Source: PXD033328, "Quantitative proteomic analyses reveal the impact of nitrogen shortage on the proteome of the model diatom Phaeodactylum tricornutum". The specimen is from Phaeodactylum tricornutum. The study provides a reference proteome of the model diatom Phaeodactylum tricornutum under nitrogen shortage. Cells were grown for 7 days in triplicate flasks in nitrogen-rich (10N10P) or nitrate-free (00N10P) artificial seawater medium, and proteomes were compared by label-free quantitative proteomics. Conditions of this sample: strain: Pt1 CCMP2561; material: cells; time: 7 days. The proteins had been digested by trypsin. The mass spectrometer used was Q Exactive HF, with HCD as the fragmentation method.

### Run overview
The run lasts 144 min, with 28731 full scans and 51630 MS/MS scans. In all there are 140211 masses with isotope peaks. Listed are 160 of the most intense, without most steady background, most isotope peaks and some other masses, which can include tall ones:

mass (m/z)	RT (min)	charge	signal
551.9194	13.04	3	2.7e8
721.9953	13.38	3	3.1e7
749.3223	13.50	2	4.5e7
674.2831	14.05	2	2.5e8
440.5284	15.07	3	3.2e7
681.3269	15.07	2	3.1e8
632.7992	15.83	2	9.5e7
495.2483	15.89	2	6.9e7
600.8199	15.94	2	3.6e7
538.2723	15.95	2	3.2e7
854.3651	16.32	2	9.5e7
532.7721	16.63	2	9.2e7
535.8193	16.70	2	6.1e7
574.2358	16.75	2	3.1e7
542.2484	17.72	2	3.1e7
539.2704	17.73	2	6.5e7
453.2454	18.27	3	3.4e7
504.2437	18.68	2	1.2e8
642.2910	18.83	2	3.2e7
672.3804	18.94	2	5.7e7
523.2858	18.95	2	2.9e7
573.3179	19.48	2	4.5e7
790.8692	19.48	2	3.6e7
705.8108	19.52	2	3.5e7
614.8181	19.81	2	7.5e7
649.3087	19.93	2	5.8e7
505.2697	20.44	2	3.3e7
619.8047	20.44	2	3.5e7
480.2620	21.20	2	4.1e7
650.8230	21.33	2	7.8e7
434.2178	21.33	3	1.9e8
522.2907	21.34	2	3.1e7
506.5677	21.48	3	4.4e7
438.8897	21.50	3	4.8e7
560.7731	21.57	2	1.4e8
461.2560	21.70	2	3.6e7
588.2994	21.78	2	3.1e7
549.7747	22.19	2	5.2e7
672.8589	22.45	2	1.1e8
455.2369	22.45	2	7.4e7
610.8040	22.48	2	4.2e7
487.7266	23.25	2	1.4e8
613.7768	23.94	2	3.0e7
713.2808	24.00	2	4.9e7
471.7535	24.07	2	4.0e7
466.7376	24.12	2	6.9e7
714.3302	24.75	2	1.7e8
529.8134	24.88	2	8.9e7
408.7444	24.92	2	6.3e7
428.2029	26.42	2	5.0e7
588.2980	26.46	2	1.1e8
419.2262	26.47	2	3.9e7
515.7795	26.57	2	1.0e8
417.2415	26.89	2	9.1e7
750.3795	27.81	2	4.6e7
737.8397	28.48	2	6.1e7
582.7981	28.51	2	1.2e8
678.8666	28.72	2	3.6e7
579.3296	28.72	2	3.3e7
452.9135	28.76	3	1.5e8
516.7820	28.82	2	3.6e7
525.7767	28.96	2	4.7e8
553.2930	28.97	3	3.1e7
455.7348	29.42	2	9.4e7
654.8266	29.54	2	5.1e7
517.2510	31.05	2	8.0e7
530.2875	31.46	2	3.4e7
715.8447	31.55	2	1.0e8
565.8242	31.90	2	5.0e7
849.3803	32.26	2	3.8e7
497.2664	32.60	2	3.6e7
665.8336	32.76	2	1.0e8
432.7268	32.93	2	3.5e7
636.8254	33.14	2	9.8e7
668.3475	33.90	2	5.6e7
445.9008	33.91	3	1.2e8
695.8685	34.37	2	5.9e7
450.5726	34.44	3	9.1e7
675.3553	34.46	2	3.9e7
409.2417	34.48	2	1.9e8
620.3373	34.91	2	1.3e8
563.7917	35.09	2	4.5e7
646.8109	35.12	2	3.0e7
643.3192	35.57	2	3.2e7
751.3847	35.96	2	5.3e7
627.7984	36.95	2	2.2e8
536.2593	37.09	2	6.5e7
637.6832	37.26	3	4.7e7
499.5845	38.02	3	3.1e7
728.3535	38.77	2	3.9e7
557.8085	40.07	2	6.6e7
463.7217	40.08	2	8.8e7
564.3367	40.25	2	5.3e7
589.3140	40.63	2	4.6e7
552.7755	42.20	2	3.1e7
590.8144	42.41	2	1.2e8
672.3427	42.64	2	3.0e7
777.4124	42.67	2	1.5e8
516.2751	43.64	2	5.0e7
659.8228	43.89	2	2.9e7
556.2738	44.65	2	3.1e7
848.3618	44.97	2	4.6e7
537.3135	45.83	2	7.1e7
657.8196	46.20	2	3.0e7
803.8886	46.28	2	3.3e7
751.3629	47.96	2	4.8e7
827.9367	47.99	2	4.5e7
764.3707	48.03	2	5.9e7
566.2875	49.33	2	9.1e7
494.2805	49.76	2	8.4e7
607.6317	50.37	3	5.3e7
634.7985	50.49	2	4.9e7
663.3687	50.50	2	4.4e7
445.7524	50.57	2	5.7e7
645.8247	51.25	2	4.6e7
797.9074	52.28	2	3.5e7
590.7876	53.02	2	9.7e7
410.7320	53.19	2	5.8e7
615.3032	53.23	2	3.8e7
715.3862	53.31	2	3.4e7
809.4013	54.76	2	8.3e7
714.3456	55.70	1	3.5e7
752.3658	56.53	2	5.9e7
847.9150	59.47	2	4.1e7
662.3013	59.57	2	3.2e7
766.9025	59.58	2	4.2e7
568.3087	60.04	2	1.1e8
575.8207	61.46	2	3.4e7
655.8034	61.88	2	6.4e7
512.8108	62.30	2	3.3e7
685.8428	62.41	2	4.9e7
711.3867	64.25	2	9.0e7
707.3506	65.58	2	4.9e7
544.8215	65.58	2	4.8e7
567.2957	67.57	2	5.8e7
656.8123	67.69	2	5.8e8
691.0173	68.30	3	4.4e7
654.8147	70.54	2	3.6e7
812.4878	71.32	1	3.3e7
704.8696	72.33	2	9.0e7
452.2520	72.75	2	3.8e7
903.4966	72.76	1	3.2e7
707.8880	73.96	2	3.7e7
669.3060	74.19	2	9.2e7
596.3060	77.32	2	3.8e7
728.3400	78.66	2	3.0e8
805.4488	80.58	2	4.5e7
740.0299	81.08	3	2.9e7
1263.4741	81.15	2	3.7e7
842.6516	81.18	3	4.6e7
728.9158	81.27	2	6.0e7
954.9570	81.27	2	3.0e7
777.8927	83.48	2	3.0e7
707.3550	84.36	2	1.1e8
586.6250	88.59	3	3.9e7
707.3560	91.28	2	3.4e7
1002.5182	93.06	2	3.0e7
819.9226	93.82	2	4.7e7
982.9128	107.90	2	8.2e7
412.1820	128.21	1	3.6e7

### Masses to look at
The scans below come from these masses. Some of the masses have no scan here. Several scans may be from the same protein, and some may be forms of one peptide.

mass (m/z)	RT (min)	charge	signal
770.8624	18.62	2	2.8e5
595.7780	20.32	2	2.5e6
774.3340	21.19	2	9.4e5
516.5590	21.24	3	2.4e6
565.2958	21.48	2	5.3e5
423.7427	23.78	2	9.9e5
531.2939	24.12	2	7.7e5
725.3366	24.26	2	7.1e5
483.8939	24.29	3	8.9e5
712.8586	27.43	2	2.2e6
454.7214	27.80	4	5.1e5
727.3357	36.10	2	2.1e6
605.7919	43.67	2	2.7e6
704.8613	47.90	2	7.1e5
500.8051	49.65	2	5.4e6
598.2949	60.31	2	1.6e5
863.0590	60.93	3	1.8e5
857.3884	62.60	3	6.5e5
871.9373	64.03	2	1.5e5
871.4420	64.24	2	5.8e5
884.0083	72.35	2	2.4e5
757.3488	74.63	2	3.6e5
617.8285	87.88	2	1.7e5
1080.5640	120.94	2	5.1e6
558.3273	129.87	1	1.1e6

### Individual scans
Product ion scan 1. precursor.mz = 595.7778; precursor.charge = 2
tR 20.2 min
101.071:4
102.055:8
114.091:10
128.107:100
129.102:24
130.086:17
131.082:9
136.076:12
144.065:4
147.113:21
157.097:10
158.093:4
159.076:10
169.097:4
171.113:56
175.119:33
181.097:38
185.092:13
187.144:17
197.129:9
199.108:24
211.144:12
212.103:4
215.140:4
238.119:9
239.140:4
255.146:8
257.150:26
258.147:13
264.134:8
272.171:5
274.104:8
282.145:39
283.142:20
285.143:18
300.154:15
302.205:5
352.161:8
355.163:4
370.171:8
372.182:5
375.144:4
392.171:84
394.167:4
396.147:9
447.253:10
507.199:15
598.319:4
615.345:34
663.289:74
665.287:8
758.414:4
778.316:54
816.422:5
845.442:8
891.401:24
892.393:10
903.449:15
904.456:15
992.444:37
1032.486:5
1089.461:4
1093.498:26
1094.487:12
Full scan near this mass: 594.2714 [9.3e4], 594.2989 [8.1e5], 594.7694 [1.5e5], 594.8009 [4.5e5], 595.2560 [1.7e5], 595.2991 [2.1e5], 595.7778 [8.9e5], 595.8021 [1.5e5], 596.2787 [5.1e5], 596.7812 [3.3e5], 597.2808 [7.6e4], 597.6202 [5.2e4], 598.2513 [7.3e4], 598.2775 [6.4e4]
Putative IDs:
#1 PTTLDGVDGC[+57.0215]R (confidence 0.99)
Peak labels: [(129.102, "internal-GV-CO"), (157.097, "internal-GV"), (158.093, "y1-NH3"), (171.113, "a2"), (175.119, "y1"), (181.097, "b2-H2O"), (187.144, "internal-TL-CO"), (197.129, "internal-TL-H2O"), (199.108, "b2"), (215.140, "internal-TL"), (282.145, "b3-H2O"), (300.154, "b3"), (375.144, "y3-NH3"), (392.171, "y3"), (507.199, "y4"), (663.289, "y6"), (778.316, "y7"), (891.401, "y8"), (992.444, "y9"), (1093.498, "y10")]

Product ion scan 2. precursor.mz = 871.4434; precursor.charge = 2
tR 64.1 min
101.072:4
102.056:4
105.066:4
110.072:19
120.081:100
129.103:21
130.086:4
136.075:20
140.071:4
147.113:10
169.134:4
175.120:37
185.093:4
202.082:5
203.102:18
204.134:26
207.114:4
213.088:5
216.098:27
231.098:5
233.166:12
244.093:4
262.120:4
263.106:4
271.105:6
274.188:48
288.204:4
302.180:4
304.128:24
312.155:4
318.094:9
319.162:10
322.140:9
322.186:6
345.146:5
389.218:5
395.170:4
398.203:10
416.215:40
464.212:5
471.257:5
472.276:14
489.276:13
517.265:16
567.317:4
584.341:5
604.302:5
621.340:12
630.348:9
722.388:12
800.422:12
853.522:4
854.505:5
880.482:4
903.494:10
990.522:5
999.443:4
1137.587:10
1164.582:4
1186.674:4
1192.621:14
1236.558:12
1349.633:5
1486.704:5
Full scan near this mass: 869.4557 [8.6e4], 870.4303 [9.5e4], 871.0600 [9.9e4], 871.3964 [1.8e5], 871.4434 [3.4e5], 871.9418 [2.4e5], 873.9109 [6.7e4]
Putative IDs:
#1 TEGGFLGAEHILTPDGK (confidence 0.99)
Peak labels: [(102.056, "immonium E"), (110.072, "immonium H"), (120.081, "immonium F"), (129.103, "y1-H2O"), (130.086, "y1-NH3"), (147.113, "y1"), (203.102, "a2"), (204.134, "y2"), (213.088, "b2-H2O"), (231.098, "b2"), (244.093, "internal-EGG"), (262.120, "internal-GGF"), (319.162, "y3"), (345.146, "b4"), (389.218, "internal-FLGA"), (395.170, "internal-GAEH"), (398.203, "y4-H2O"), (416.215, "y4"), (517.265, "y5"), (604.302, "b12-H2O++"), (630.348, "y6"), (880.482, "y8"), (999.443, "b10"), (1137.587, "y11")]

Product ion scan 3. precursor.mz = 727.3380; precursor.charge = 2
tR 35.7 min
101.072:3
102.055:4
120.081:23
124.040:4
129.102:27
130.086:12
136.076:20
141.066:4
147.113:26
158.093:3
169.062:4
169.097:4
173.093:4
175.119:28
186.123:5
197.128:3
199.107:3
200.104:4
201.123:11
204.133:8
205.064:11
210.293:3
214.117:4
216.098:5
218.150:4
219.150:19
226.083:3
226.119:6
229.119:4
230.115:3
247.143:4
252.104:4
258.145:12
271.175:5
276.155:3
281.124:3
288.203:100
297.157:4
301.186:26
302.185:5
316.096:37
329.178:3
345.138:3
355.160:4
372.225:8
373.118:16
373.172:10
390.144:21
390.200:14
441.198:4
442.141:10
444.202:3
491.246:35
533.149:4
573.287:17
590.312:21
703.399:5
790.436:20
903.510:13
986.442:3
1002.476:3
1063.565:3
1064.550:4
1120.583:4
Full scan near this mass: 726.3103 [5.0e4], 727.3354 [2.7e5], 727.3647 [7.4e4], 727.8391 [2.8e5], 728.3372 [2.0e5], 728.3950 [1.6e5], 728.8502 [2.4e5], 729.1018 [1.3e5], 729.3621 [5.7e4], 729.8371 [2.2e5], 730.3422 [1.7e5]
Putative IDs:
#1 EGM[+15.9949]GC[+57.0215]LSLVTNEK (confidence 0.99)
Peak labels: [(102.055, "a1"), (129.102, "y1-H2O"), (130.086, "y1-NH3"), (147.113, "y1"), (169.062, "b2-H2O"), (258.145, "y2-H2O"), (276.155, "y2"), (316.096, "b3-H2O"), (345.138, "internal-TNE"), (373.118, "b4-H2O"), (373.172, "y3-NH3"), (390.200, "y3"), (491.246, "y4"), (533.149, "b5-H2O"), (573.287, "y5-NH3"), (590.312, "y5"), (703.399, "y6"), (790.436, "y7"), (903.510, "y8"), (1063.565, "y9"), (1120.583, "y10")]

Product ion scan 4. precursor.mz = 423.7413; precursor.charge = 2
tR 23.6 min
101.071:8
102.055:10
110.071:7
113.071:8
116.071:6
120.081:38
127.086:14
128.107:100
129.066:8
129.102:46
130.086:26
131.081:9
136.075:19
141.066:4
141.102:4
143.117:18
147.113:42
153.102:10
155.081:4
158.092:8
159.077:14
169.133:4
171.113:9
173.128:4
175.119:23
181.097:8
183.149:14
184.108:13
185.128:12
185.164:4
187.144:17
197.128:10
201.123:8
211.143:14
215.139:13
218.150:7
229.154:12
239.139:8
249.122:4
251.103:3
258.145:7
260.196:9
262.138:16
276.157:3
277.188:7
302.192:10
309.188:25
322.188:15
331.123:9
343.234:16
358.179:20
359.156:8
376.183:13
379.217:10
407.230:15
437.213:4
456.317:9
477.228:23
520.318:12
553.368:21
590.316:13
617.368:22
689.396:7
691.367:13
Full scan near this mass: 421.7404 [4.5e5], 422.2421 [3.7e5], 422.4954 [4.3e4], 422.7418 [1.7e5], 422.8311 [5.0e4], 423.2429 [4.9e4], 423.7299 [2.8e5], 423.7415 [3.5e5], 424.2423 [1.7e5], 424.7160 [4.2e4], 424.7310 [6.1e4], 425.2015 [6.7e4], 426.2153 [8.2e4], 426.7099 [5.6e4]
Putative IDs:
#1 AGTPIM[+15.9949]LK (confidence 0.95)
Peak labels: [(101.071, "a2"), (129.066, "b2"), (129.102, "y1-H2O"), (130.086, "y1-NH3"), (147.113, "y1"), (260.196, "y2"), (277.188, "y5-CH4SO++"), (309.188, "y5++"), (343.234, "y3-CH4SO"), (379.217, "y7-H2O++"), (407.230, "y3"), (456.317, "y4-CH4SO"), (520.318, "y4"), (553.368, "y5-CH4SO"), (617.368, "y5")]

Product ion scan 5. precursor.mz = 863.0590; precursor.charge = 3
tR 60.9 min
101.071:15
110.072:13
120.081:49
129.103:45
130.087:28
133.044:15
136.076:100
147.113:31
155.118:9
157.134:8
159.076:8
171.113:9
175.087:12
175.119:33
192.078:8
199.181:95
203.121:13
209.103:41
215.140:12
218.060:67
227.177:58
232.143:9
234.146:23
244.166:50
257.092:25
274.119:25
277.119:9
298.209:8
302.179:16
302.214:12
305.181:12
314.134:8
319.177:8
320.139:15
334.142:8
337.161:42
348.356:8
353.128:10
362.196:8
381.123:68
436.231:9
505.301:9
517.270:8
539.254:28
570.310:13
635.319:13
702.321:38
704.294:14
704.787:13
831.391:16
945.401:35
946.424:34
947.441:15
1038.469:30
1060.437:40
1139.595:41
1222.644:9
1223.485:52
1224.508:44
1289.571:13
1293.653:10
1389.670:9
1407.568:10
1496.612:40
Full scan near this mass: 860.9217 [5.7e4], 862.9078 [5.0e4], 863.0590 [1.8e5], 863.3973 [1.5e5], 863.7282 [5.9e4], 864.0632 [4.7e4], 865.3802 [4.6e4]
Putative IDs:
#1 C[+57.0215]GYTGEDGFEIAM[+15.9949]PTEHAVSIASK as its M+1 isotope (confidence 0.90)
Peak labels: [(110.072, "immonium H"), (120.081, "immonium F"), (129.103, "y1-H2O"), (130.087, "y1-NH3"), (133.044, "a1"), (136.076, "immonium Y"), (147.113, "y1"), (218.060, "b2"), (234.146, "y2"), (305.181, "y3"), (334.142, "internal-GFE"), (353.128, "a3"), (381.123, "b3"), (505.301, "y5"), (570.310, "y11++"), (635.319, "y12-NH3++"), (1139.595, "y11"), (1222.644, "y12-CH4SO")]

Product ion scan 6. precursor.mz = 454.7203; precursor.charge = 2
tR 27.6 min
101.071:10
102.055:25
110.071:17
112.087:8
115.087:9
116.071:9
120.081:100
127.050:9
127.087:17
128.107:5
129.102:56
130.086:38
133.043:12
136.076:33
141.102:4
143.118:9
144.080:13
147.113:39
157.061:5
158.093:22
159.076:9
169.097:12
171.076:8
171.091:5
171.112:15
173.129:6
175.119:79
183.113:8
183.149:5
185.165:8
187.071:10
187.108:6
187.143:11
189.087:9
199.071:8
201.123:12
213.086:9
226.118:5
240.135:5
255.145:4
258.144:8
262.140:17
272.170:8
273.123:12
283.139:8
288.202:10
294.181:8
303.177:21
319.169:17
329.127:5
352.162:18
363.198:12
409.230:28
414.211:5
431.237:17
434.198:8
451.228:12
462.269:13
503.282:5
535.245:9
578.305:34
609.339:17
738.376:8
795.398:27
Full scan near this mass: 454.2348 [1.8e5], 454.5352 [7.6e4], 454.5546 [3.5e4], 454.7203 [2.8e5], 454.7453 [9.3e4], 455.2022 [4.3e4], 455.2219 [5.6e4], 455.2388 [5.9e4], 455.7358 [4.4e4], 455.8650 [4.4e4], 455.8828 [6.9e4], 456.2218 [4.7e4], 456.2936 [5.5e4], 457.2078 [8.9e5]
Putative IDs: no peptide assigned
Seems to contain ions of: LGEFVSTR (2+), giving b2 171.112, y1 175.119, y3 363.198, y4 462.269, y5 609.339, y6 738.376, y7 795.398

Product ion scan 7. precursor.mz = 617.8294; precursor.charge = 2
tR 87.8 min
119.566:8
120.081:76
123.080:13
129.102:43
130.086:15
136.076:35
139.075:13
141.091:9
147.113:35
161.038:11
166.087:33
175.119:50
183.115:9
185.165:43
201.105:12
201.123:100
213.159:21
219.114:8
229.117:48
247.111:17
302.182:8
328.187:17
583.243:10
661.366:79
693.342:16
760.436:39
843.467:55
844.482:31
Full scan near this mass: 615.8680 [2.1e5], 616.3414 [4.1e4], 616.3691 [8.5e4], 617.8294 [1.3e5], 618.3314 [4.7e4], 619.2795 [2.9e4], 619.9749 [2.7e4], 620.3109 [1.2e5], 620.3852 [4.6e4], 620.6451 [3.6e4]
Putative IDs:
#1 DLVM[+15.9949]VPLFER (confidence 0.85)
#2 none of these (confidence 0.15)
Peak labels: [(120.081, "immonium F"), (175.119, "y1"), (185.165, "internal-LV-CO"), (201.123, "a2"), (213.159, "internal-LV"), (219.114, "internal-VM[+15.9949]-CO"), (229.117, "b2"), (247.111, "internal-VM[+15.9949]"), (328.187, "b3"), (661.366, "y5"), (760.436, "y6"), (843.467, "y7-CH4SO")]

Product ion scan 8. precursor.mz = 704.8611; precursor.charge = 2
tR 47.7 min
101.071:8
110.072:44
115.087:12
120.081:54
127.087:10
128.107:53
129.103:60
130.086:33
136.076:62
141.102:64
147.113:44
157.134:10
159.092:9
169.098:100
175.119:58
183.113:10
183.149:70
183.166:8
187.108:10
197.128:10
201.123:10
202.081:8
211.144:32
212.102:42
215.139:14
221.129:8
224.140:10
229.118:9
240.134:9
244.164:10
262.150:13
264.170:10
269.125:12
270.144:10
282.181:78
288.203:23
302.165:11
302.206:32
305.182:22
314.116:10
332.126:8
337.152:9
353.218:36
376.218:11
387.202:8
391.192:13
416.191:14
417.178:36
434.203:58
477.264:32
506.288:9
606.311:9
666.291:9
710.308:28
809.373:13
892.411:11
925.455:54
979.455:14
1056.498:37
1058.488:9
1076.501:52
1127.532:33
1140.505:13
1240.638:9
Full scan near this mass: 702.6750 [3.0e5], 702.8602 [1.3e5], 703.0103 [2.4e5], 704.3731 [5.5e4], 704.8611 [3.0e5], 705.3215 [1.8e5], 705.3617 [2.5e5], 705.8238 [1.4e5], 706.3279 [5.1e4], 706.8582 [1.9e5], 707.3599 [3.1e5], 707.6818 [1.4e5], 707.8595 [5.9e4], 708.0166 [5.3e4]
Putative IDs:
#1 APIAMGYVETASAK (confidence 0.99)
Peak labels: [(129.103, "y1-H2O"), (130.086, "y1-NH3"), (136.076, "immonium Y"), (141.102, "a2"), (147.113, "y1"), (169.098, "b2"), (201.123, "y2-NH3"), (264.170, "b3-H2O"), (282.181, "b3"), (305.182, "y3"), (353.218, "b4"), (376.218, "y4"), (477.264, "y5"), (606.311, "y6"), (925.455, "y9"), (1056.498, "y10"), (1127.532, "y11"), (1240.638, "y12")]

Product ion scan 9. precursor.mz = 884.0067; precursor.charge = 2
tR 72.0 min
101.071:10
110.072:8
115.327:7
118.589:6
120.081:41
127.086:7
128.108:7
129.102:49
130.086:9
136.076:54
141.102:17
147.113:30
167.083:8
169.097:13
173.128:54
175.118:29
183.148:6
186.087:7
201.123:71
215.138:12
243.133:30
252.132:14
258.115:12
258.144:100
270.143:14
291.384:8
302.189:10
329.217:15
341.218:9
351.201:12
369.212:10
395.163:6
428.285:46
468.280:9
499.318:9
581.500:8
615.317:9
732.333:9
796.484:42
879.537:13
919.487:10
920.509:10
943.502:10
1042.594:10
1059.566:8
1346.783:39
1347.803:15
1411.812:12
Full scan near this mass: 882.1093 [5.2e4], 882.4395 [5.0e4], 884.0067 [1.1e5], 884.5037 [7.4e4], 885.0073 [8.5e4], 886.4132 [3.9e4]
Putative IDs:
#1 SLGVPATVVM[+15.9949]PTVAPLAK (confidence 0.90)
Peak labels: [(129.102, "y1-H2O"), (130.086, "y1-NH3"), (147.113, "y1"), (173.128, "a2"), (201.123, "b2"), (252.132, "internal-PAT-H2O"), (258.144, "b3"), (270.143, "internal-PAT"), (369.212, "internal-VPAT"), (428.285, "y4"), (468.280, "internal-PATVV"), (499.318, "y5"), (615.317, "internal-PATVVM[+15.9949]"), (796.484, "y8"), (1042.594, "y10")]

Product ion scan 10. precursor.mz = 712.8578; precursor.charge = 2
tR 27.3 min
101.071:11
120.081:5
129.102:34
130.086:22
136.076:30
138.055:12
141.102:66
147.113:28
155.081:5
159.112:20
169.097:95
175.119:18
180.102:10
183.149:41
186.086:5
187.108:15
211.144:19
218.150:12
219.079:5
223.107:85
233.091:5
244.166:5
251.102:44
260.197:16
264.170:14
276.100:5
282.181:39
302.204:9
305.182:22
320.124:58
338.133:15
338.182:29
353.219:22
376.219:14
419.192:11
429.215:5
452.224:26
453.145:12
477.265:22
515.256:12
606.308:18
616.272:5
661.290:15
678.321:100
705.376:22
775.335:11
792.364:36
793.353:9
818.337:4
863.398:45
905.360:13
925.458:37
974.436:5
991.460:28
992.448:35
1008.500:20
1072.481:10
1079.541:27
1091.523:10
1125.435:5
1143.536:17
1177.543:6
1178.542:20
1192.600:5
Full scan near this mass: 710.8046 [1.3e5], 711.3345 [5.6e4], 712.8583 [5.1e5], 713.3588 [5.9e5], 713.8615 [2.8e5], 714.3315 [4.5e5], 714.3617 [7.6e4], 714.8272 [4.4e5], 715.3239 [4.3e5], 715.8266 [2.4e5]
Relative to scan 8, this peptide measures about 15.99 Da heavier. Shared peaks include that scan's b3, b4, y1, y3, y4, y5, y6 and y9. Shifted by that mass: scan 8's y11 to 1143.536.
Putative IDs:
#1 APIAM[+15.9949]GYVETASAK (confidence 0.99)
Peak labels: [(129.102, "y1-H2O"), (130.086, "y1-NH3"), (136.076, "immonium Y"), (141.102, "a2"), (147.113, "y1"), (169.097, "b2"), (218.150, "y2"), (264.170, "b3-H2O"), (276.100, "internal-AM[+15.9949]G"), (282.181, "b3"), (305.182, "y3"), (353.219, "b4"), (376.219, "y4"), (429.215, "internal-PIAM[+15.9949]"), (477.265, "y5"), (606.308, "y6"), (705.376, "y7"), (925.458, "y9"), (1008.500, "y10-CH4SO"), (1079.541, "y11-CH4SO"), (1143.536, "y11")]

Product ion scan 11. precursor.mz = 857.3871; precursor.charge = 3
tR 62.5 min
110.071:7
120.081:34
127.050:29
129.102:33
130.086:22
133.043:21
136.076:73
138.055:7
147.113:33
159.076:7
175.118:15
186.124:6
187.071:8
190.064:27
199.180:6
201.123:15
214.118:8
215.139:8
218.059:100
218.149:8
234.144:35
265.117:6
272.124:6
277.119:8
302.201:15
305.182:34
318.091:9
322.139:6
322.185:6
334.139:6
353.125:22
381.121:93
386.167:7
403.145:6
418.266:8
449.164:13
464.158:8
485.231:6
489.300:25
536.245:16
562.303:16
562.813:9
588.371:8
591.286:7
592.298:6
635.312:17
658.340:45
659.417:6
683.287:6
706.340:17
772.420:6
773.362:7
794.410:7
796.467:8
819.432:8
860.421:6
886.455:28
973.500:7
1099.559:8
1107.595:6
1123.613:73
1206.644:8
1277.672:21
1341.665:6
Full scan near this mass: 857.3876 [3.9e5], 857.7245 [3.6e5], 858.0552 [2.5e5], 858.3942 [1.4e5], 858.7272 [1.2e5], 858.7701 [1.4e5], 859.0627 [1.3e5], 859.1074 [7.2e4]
Putative IDs:
#1 C[+57.0215]GYTGEDGFEIAMPTEHAVSIASK (confidence 0.90)
Peak labels: [(110.071, "immonium H"), (120.081, "immonium F"), (129.102, "y1-H2O"), (130.086, "y1-NH3"), (133.043, "a1"), (136.076, "immonium Y"), (147.113, "y1"), (159.076, "internal-TG"), (187.071, "internal-GE"), (190.064, "a2"), (201.123, "y4-NH3++"), (218.059, "b2"), (234.144, "y2"), (265.117, "internal-YT"), (277.119, "internal-FE"), (305.182, "y3"), (322.139, "internal-GYT"), (334.139, "internal-GFE"), (353.125, "a3"), (381.121, "b3"), (403.145, "internal-TGED"), (418.266, "y4"), (449.164, "internal-EDGF"), (464.158, "b4-H2O"), (536.245, "internal-PTEHA"), (635.312, "internal-PTEHAV")]

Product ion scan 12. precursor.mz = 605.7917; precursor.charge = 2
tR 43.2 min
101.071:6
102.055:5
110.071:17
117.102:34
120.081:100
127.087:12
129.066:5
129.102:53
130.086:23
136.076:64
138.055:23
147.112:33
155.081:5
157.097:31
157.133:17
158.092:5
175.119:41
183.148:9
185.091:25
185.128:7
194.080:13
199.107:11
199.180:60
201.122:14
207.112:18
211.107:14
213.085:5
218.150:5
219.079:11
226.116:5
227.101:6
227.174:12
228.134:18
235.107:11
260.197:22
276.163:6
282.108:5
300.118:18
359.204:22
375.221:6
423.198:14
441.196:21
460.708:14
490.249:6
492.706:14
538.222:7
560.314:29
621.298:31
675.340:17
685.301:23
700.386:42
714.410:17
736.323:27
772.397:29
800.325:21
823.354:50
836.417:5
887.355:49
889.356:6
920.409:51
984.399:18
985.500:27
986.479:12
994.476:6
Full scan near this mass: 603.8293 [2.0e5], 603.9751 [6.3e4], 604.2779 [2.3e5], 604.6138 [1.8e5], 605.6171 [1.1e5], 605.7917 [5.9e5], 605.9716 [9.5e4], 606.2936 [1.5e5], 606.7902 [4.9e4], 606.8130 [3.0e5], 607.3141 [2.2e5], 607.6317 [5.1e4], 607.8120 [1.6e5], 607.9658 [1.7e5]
Putative IDs:
#1 LLPSDFDM[+15.9949]TR (confidence 0.99)
Peak labels: [(120.081, "immonium F"), (158.092, "y1-NH3"), (175.119, "y1"), (199.180, "a2"), (227.174, "b2"), (276.163, "y2"), (282.108, "internal-PSD-H2O"), (300.118, "internal-PSD"), (359.204, "y3-CH4SO"), (423.198, "y3"), (460.708, "y8-CH4SO++"), (492.706, "y8++"), (538.222, "y4"), (621.298, "y5-CH4SO"), (685.301, "y5"), (736.323, "y6-CH4SO"), (800.325, "y6"), (823.354, "y7-CH4SO"), (887.355, "y7"), (920.409, "y8-CH4SO"), (984.399, "y8")]

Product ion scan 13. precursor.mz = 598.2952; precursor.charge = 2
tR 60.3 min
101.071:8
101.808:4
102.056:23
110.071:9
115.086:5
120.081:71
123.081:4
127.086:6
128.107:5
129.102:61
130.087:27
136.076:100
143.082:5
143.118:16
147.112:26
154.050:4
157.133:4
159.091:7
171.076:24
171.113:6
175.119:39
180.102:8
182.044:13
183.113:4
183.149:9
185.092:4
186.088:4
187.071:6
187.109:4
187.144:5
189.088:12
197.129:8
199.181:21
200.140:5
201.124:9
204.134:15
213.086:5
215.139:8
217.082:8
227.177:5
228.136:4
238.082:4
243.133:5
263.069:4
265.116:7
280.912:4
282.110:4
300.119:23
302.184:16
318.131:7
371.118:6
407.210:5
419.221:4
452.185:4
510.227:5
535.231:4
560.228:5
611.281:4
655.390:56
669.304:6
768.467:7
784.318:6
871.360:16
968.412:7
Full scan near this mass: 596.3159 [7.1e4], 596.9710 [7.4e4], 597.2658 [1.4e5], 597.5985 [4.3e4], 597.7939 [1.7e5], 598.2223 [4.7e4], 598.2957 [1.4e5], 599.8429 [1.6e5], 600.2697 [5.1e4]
Putative IDs:
#1 LLPSDFDMTR as its M+1 isotope (confidence 0.85)
#2 none of these (confidence 0.15)
Peak labels: [(120.081, "immonium F"), (175.119, "y1"), (199.181, "a2"), (227.177, "b2"), (282.110, "internal-PSD-H2O"), (300.119, "internal-PSD"), (407.210, "y3"), (669.304, "y5"), (784.318, "y6"), (871.360, "y7"), (968.412, "y8")]

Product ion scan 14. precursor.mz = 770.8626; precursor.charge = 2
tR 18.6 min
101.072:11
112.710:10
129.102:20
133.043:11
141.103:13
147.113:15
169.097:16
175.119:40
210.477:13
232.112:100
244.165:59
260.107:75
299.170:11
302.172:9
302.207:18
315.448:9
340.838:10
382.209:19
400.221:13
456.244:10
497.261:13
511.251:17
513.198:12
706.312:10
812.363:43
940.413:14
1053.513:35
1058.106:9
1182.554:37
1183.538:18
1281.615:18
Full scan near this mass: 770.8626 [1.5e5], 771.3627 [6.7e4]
Putative IDs:
#1 C[+57.0215]VVELQGEEHGQR (confidence 0.99)
Peak labels: [(101.072, "immonium Q"), (133.043, "a1"), (175.119, "y1"), (232.112, "a2"), (260.107, "b2"), (299.170, "internal-LQG"), (497.261, "y4"), (812.363, "y7"), (940.413, "y8"), (1053.513, "y9"), (1182.554, "y10"), (1281.615, "y11")]

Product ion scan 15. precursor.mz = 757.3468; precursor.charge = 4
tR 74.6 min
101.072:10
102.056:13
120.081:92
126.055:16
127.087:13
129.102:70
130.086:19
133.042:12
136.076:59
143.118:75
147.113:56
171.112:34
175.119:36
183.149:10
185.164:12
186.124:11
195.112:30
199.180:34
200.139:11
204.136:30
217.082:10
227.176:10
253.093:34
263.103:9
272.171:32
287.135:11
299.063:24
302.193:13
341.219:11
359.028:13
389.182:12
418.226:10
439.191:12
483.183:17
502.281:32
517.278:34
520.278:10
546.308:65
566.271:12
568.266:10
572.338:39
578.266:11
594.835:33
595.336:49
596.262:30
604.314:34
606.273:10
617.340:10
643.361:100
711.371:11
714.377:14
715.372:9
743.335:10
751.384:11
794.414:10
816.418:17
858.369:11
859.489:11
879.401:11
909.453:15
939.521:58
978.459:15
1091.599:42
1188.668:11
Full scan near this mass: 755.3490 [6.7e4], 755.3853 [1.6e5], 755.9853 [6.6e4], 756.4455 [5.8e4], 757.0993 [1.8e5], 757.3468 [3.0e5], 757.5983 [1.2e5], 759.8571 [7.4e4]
Putative IDs:
#1 DHTEIFDEN[+0.9840]GENKIGEVTSGTFSPC[+57.0215]LK as its M+1 isotope (confidence 0.75)
#2 DHTEIFDENGEN[+0.9840]KIGEVTSGTFSPC[+57.0215]LK as its M+1 isotope (confidence 0.10)
Peak labels (best match): [(102.056, "immonium E"), (120.081, "immonium F"), (129.102, "y1-H2O"), (130.086, "y1-NH3"), (133.042, "immonium C(cam)"), (147.113, "y1"), (253.093, "b2"), (483.183, "b4"), (517.278, "y4"), (578.266, "b5-H2O"), (596.262, "b5"), (604.314, "y5"), (743.335, "b6"), (751.384, "y6"), (858.369, "b7"), (909.453, "y8"), (978.459, "y9-H2O")]

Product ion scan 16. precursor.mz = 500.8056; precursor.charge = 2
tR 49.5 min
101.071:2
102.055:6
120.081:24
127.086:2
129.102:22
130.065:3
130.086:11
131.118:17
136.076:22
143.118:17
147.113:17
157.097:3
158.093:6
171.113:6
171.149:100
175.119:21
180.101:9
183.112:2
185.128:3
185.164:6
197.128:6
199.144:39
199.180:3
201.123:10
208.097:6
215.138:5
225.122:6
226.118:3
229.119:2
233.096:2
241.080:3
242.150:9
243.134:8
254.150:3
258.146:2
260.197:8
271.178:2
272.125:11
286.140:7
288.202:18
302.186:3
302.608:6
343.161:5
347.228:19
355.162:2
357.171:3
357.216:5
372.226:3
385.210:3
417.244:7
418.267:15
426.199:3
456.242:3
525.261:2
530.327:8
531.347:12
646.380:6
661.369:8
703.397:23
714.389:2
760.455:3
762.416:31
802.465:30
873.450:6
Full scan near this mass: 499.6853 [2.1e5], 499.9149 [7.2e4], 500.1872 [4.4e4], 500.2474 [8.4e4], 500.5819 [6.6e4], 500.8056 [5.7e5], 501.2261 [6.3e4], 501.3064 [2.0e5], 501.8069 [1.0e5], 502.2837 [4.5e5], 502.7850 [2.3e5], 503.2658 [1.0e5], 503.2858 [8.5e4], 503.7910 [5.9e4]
Putative IDs:
#1 VVVGDIASLK (confidence 0.99)
Peak labels: [(129.102, "y1-H2O"), (130.086, "y1-NH3"), (147.113, "y1"), (157.097, "internal-VG"), (171.149, "a2"), (183.112, "internal-SL-H2O"), (185.128, "internal-IA"), (199.144, "b2"), (201.123, "internal-SL"), (229.119, "internal-DI"), (260.197, "y2"), (272.125, "internal-VGD"), (286.140, "internal-GDI"), (347.228, "y3"), (385.210, "internal-VGDI"), (418.267, "y4"), (531.347, "y5"), (646.380, "y6"), (703.397, "y7"), (802.465, "y8")]

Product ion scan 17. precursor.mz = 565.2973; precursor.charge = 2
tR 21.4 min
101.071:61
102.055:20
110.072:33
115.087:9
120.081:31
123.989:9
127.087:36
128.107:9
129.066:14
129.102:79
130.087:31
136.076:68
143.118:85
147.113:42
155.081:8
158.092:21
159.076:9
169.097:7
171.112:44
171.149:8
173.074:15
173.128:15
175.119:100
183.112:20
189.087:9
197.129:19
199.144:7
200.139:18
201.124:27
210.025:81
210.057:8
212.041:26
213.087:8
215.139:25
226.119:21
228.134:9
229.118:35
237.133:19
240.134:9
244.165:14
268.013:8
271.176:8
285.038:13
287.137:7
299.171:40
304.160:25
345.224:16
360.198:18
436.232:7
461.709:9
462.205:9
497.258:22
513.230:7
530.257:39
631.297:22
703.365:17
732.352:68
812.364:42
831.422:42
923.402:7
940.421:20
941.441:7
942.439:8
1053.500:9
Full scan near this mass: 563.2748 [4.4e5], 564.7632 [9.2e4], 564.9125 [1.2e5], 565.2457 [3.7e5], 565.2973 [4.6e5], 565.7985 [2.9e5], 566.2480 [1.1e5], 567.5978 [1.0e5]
Putative IDs:
#1 GIQVTTPEER (confidence 0.99)
Peak labels: [(101.071, "immonium Q"), (102.055, "immonium E"), (143.118, "a2"), (158.092, "y1-NH3"), (171.112, "b2"), (175.119, "y1"), (271.176, "a3"), (287.137, "y2-NH3"), (299.171, "b3"), (304.160, "y2"), (513.230, "y4-NH3"), (530.257, "y4"), (631.297, "y5"), (732.352, "y6"), (831.422, "y7")]

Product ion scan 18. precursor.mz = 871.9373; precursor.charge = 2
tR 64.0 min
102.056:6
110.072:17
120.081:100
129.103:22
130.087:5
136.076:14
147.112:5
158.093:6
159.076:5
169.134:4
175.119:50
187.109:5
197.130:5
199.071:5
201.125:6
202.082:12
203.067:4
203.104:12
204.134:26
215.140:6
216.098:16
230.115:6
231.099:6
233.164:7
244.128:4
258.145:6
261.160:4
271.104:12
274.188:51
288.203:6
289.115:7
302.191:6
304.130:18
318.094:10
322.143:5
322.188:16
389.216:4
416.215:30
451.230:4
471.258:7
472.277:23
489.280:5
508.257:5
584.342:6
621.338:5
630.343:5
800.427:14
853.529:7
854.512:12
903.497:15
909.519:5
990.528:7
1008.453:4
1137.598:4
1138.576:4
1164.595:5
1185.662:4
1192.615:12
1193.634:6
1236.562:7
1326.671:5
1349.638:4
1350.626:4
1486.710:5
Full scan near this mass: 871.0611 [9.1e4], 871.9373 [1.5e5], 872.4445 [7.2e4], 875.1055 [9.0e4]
Putative IDs:
#1 TEGGFLGAEHILTPDGK as its M+1 isotope (confidence 0.70)
#2 none of these (confidence 0.30)
Peak labels: [(102.056, "immonium E"), (110.072, "immonium H"), (120.081, "immonium F"), (129.103, "y1-H2O"), (130.087, "y1-NH3"), (147.112, "y1"), (187.109, "y2-NH3"), (203.104, "a2"), (204.134, "y2"), (231.099, "b2"), (389.216, "internal-FLGA"), (416.215, "y4"), (451.230, "internal-AEHI"), (630.343, "y6"), (1137.598, "y11"), (1326.671, "b13")]

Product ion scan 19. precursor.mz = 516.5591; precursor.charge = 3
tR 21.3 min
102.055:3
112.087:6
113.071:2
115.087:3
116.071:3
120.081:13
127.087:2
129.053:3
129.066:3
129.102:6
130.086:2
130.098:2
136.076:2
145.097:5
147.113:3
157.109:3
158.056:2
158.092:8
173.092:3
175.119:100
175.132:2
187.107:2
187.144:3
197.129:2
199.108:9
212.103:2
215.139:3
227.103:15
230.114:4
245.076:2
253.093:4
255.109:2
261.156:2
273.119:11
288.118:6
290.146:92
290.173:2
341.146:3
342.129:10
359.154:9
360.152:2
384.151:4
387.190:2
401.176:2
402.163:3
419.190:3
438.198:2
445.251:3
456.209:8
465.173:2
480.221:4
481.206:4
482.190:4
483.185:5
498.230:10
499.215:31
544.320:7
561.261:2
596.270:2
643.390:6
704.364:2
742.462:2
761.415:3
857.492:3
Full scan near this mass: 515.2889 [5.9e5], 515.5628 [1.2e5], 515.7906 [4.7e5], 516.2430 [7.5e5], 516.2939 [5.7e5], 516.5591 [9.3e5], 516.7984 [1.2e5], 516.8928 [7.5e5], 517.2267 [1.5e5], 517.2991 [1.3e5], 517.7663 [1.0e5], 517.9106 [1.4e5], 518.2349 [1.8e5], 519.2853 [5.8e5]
Putative IDs:
#1 DHTEIFDENGENK (confidence 0.90)
Peak labels: [(102.055, "immonium E"), (120.081, "immonium F"), (129.102, "y1-H2O"), (130.086, "y1-NH3"), (147.113, "y1"), (253.093, "b2"), (261.156, "y2"), (465.173, "b4-H2O"), (483.185, "b4"), (561.261, "y5"), (596.270, "b5")]
Probably mixed in: TADVVVAAAGR (2+), giving b2 173.092, y1 175.119, b3 288.118, b4 387.190, y5 445.251, y6 544.320, y7 643.390, y8 742.462

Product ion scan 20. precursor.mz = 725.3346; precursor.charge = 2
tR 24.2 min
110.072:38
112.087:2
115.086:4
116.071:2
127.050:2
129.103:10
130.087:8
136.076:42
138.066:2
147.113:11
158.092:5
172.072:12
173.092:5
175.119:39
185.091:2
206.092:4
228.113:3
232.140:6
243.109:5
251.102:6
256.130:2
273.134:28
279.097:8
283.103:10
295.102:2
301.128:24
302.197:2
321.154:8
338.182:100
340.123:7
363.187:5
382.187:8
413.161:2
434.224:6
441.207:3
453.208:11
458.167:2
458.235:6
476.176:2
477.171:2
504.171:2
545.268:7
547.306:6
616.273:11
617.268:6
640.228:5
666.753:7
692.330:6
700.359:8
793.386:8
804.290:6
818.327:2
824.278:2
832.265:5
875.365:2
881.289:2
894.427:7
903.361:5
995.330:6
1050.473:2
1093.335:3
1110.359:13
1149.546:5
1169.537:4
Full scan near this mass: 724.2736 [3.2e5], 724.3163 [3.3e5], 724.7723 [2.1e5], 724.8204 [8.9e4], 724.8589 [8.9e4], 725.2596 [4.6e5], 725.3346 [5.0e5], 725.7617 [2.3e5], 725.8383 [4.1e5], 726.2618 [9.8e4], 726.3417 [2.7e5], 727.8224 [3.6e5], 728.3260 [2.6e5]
Putative IDs:
#1 HYVDEC[+57.0215]VLASEK (confidence 0.99)
Peak labels: [(110.072, "immonium H"), (129.103, "y1-H2O"), (130.087, "y1-NH3"), (136.076, "immonium Y"), (147.113, "y1"), (273.134, "a2"), (301.128, "b2"), (363.187, "y3"), (382.187, "b3-H2O"), (434.224, "y4"), (504.171, "internal-VDEC[+57.0215]"), (547.306, "y5"), (804.290, "b6"), (875.365, "a7"), (903.361, "b7"), (1050.473, "y9"), (1149.546, "y10")]
Probably mixed in: YDSSTTTFSPEGR (2+), giving y1 175.119, y2 232.140, b2 279.097, y4 458.235, y5 545.268, y6 692.330, y7 793.386, y8 894.427, y11 1169.537

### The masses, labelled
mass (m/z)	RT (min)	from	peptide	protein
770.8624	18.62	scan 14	C[+57.0215]VVELQGEEHGQR	Tryptophan synthase beta chain-like PALP domain-containing protein (B7FV67)
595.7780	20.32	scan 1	PTTLDGVDGC[+57.0215]R	GDCT
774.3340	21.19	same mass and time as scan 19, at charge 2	DHTEIFDENGENK	GDCT
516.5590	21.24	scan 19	DHTEIFDENGENK	GDCT
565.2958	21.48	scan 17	GIQVTTPEER	CS domain-containing protein (B5Y3T5)
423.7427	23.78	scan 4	AGTPIM[+15.9949]LK	GDCT
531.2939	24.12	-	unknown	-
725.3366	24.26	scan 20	HYVDEC[+57.0215]VLASEK	Tryptophan synthase beta chain-like PALP domain-containing protein (B7FV67)
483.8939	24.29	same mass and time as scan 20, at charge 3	HYVDEC[+57.0215]VLASEK	Tryptophan synthase beta chain-like PALP domain-containing protein (B7FV67)
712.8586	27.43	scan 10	APIAM[+15.9949]GYVETASAK	GDCT
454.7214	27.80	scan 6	unknown	-
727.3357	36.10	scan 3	EGM[+15.9949]GC[+57.0215]LSLVTNEK	GDCT
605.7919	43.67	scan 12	LLPSDFDM[+15.9949]TR	GDCT
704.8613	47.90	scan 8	APIAMGYVETASAK	GDCT
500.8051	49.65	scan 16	VVVGDIASLK	GDCT
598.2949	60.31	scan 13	LLPSDFDMTR as its M+1 isotope	GDCT
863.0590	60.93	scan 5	C[+57.0215]GYTGEDGFEIAM[+15.9949]PTEHAVSIASK as its M+1 isotope	GDCT
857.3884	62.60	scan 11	C[+57.0215]GYTGEDGFEIAMPTEHAVSIASK	GDCT
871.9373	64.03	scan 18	TEGGFLGAEHILTPDGK as its M+1 isotope (uncertain)	GDCT, if the peptide is right
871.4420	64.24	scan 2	TEGGFLGAEHILTPDGK	GDCT
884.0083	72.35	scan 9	SLGVPATVVM[+15.9949]PTVAPLAK	Tryptophan synthase beta chain-like PALP domain-containing protein (B7FV67)
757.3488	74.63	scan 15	DHTEIFDEN[+0.9840]GENKIGEVTSGTFSPC[+57.0215]LK as its M+1 isotope (uncertain)	GDCT
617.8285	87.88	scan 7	DLVM[+15.9949]VPLFER	CS domain-containing protein (B5Y3T5)
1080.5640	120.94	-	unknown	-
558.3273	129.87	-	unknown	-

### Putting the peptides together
- Scans 1, 2, 3, 4, 5, 8, 10, 11, 12, 13, 15, 16 and 19: 10 peptides of Aminomethyltransferase (GDCT, B7S451). These scans cover residues 112-134, 203-212, 220-230, 234-257, 312-328 and 348-396 of its 421 residues. Scan 18 may belong here too.
- Scans 7 and 17: 2 peptides of CS domain-containing protein (PHATR_46797, B5Y3T5). These scans cover residues 23-32 and 277-286 of its 322 residues.
- Scans 9, 14 and 20: 3 peptides of Tryptophan synthase beta chain-like PALP domain-containing protein (PHATRDRAFT_19518, B7FV67). These scans cover residues 160-177, 317-328 and 449-461 of its 479 residues.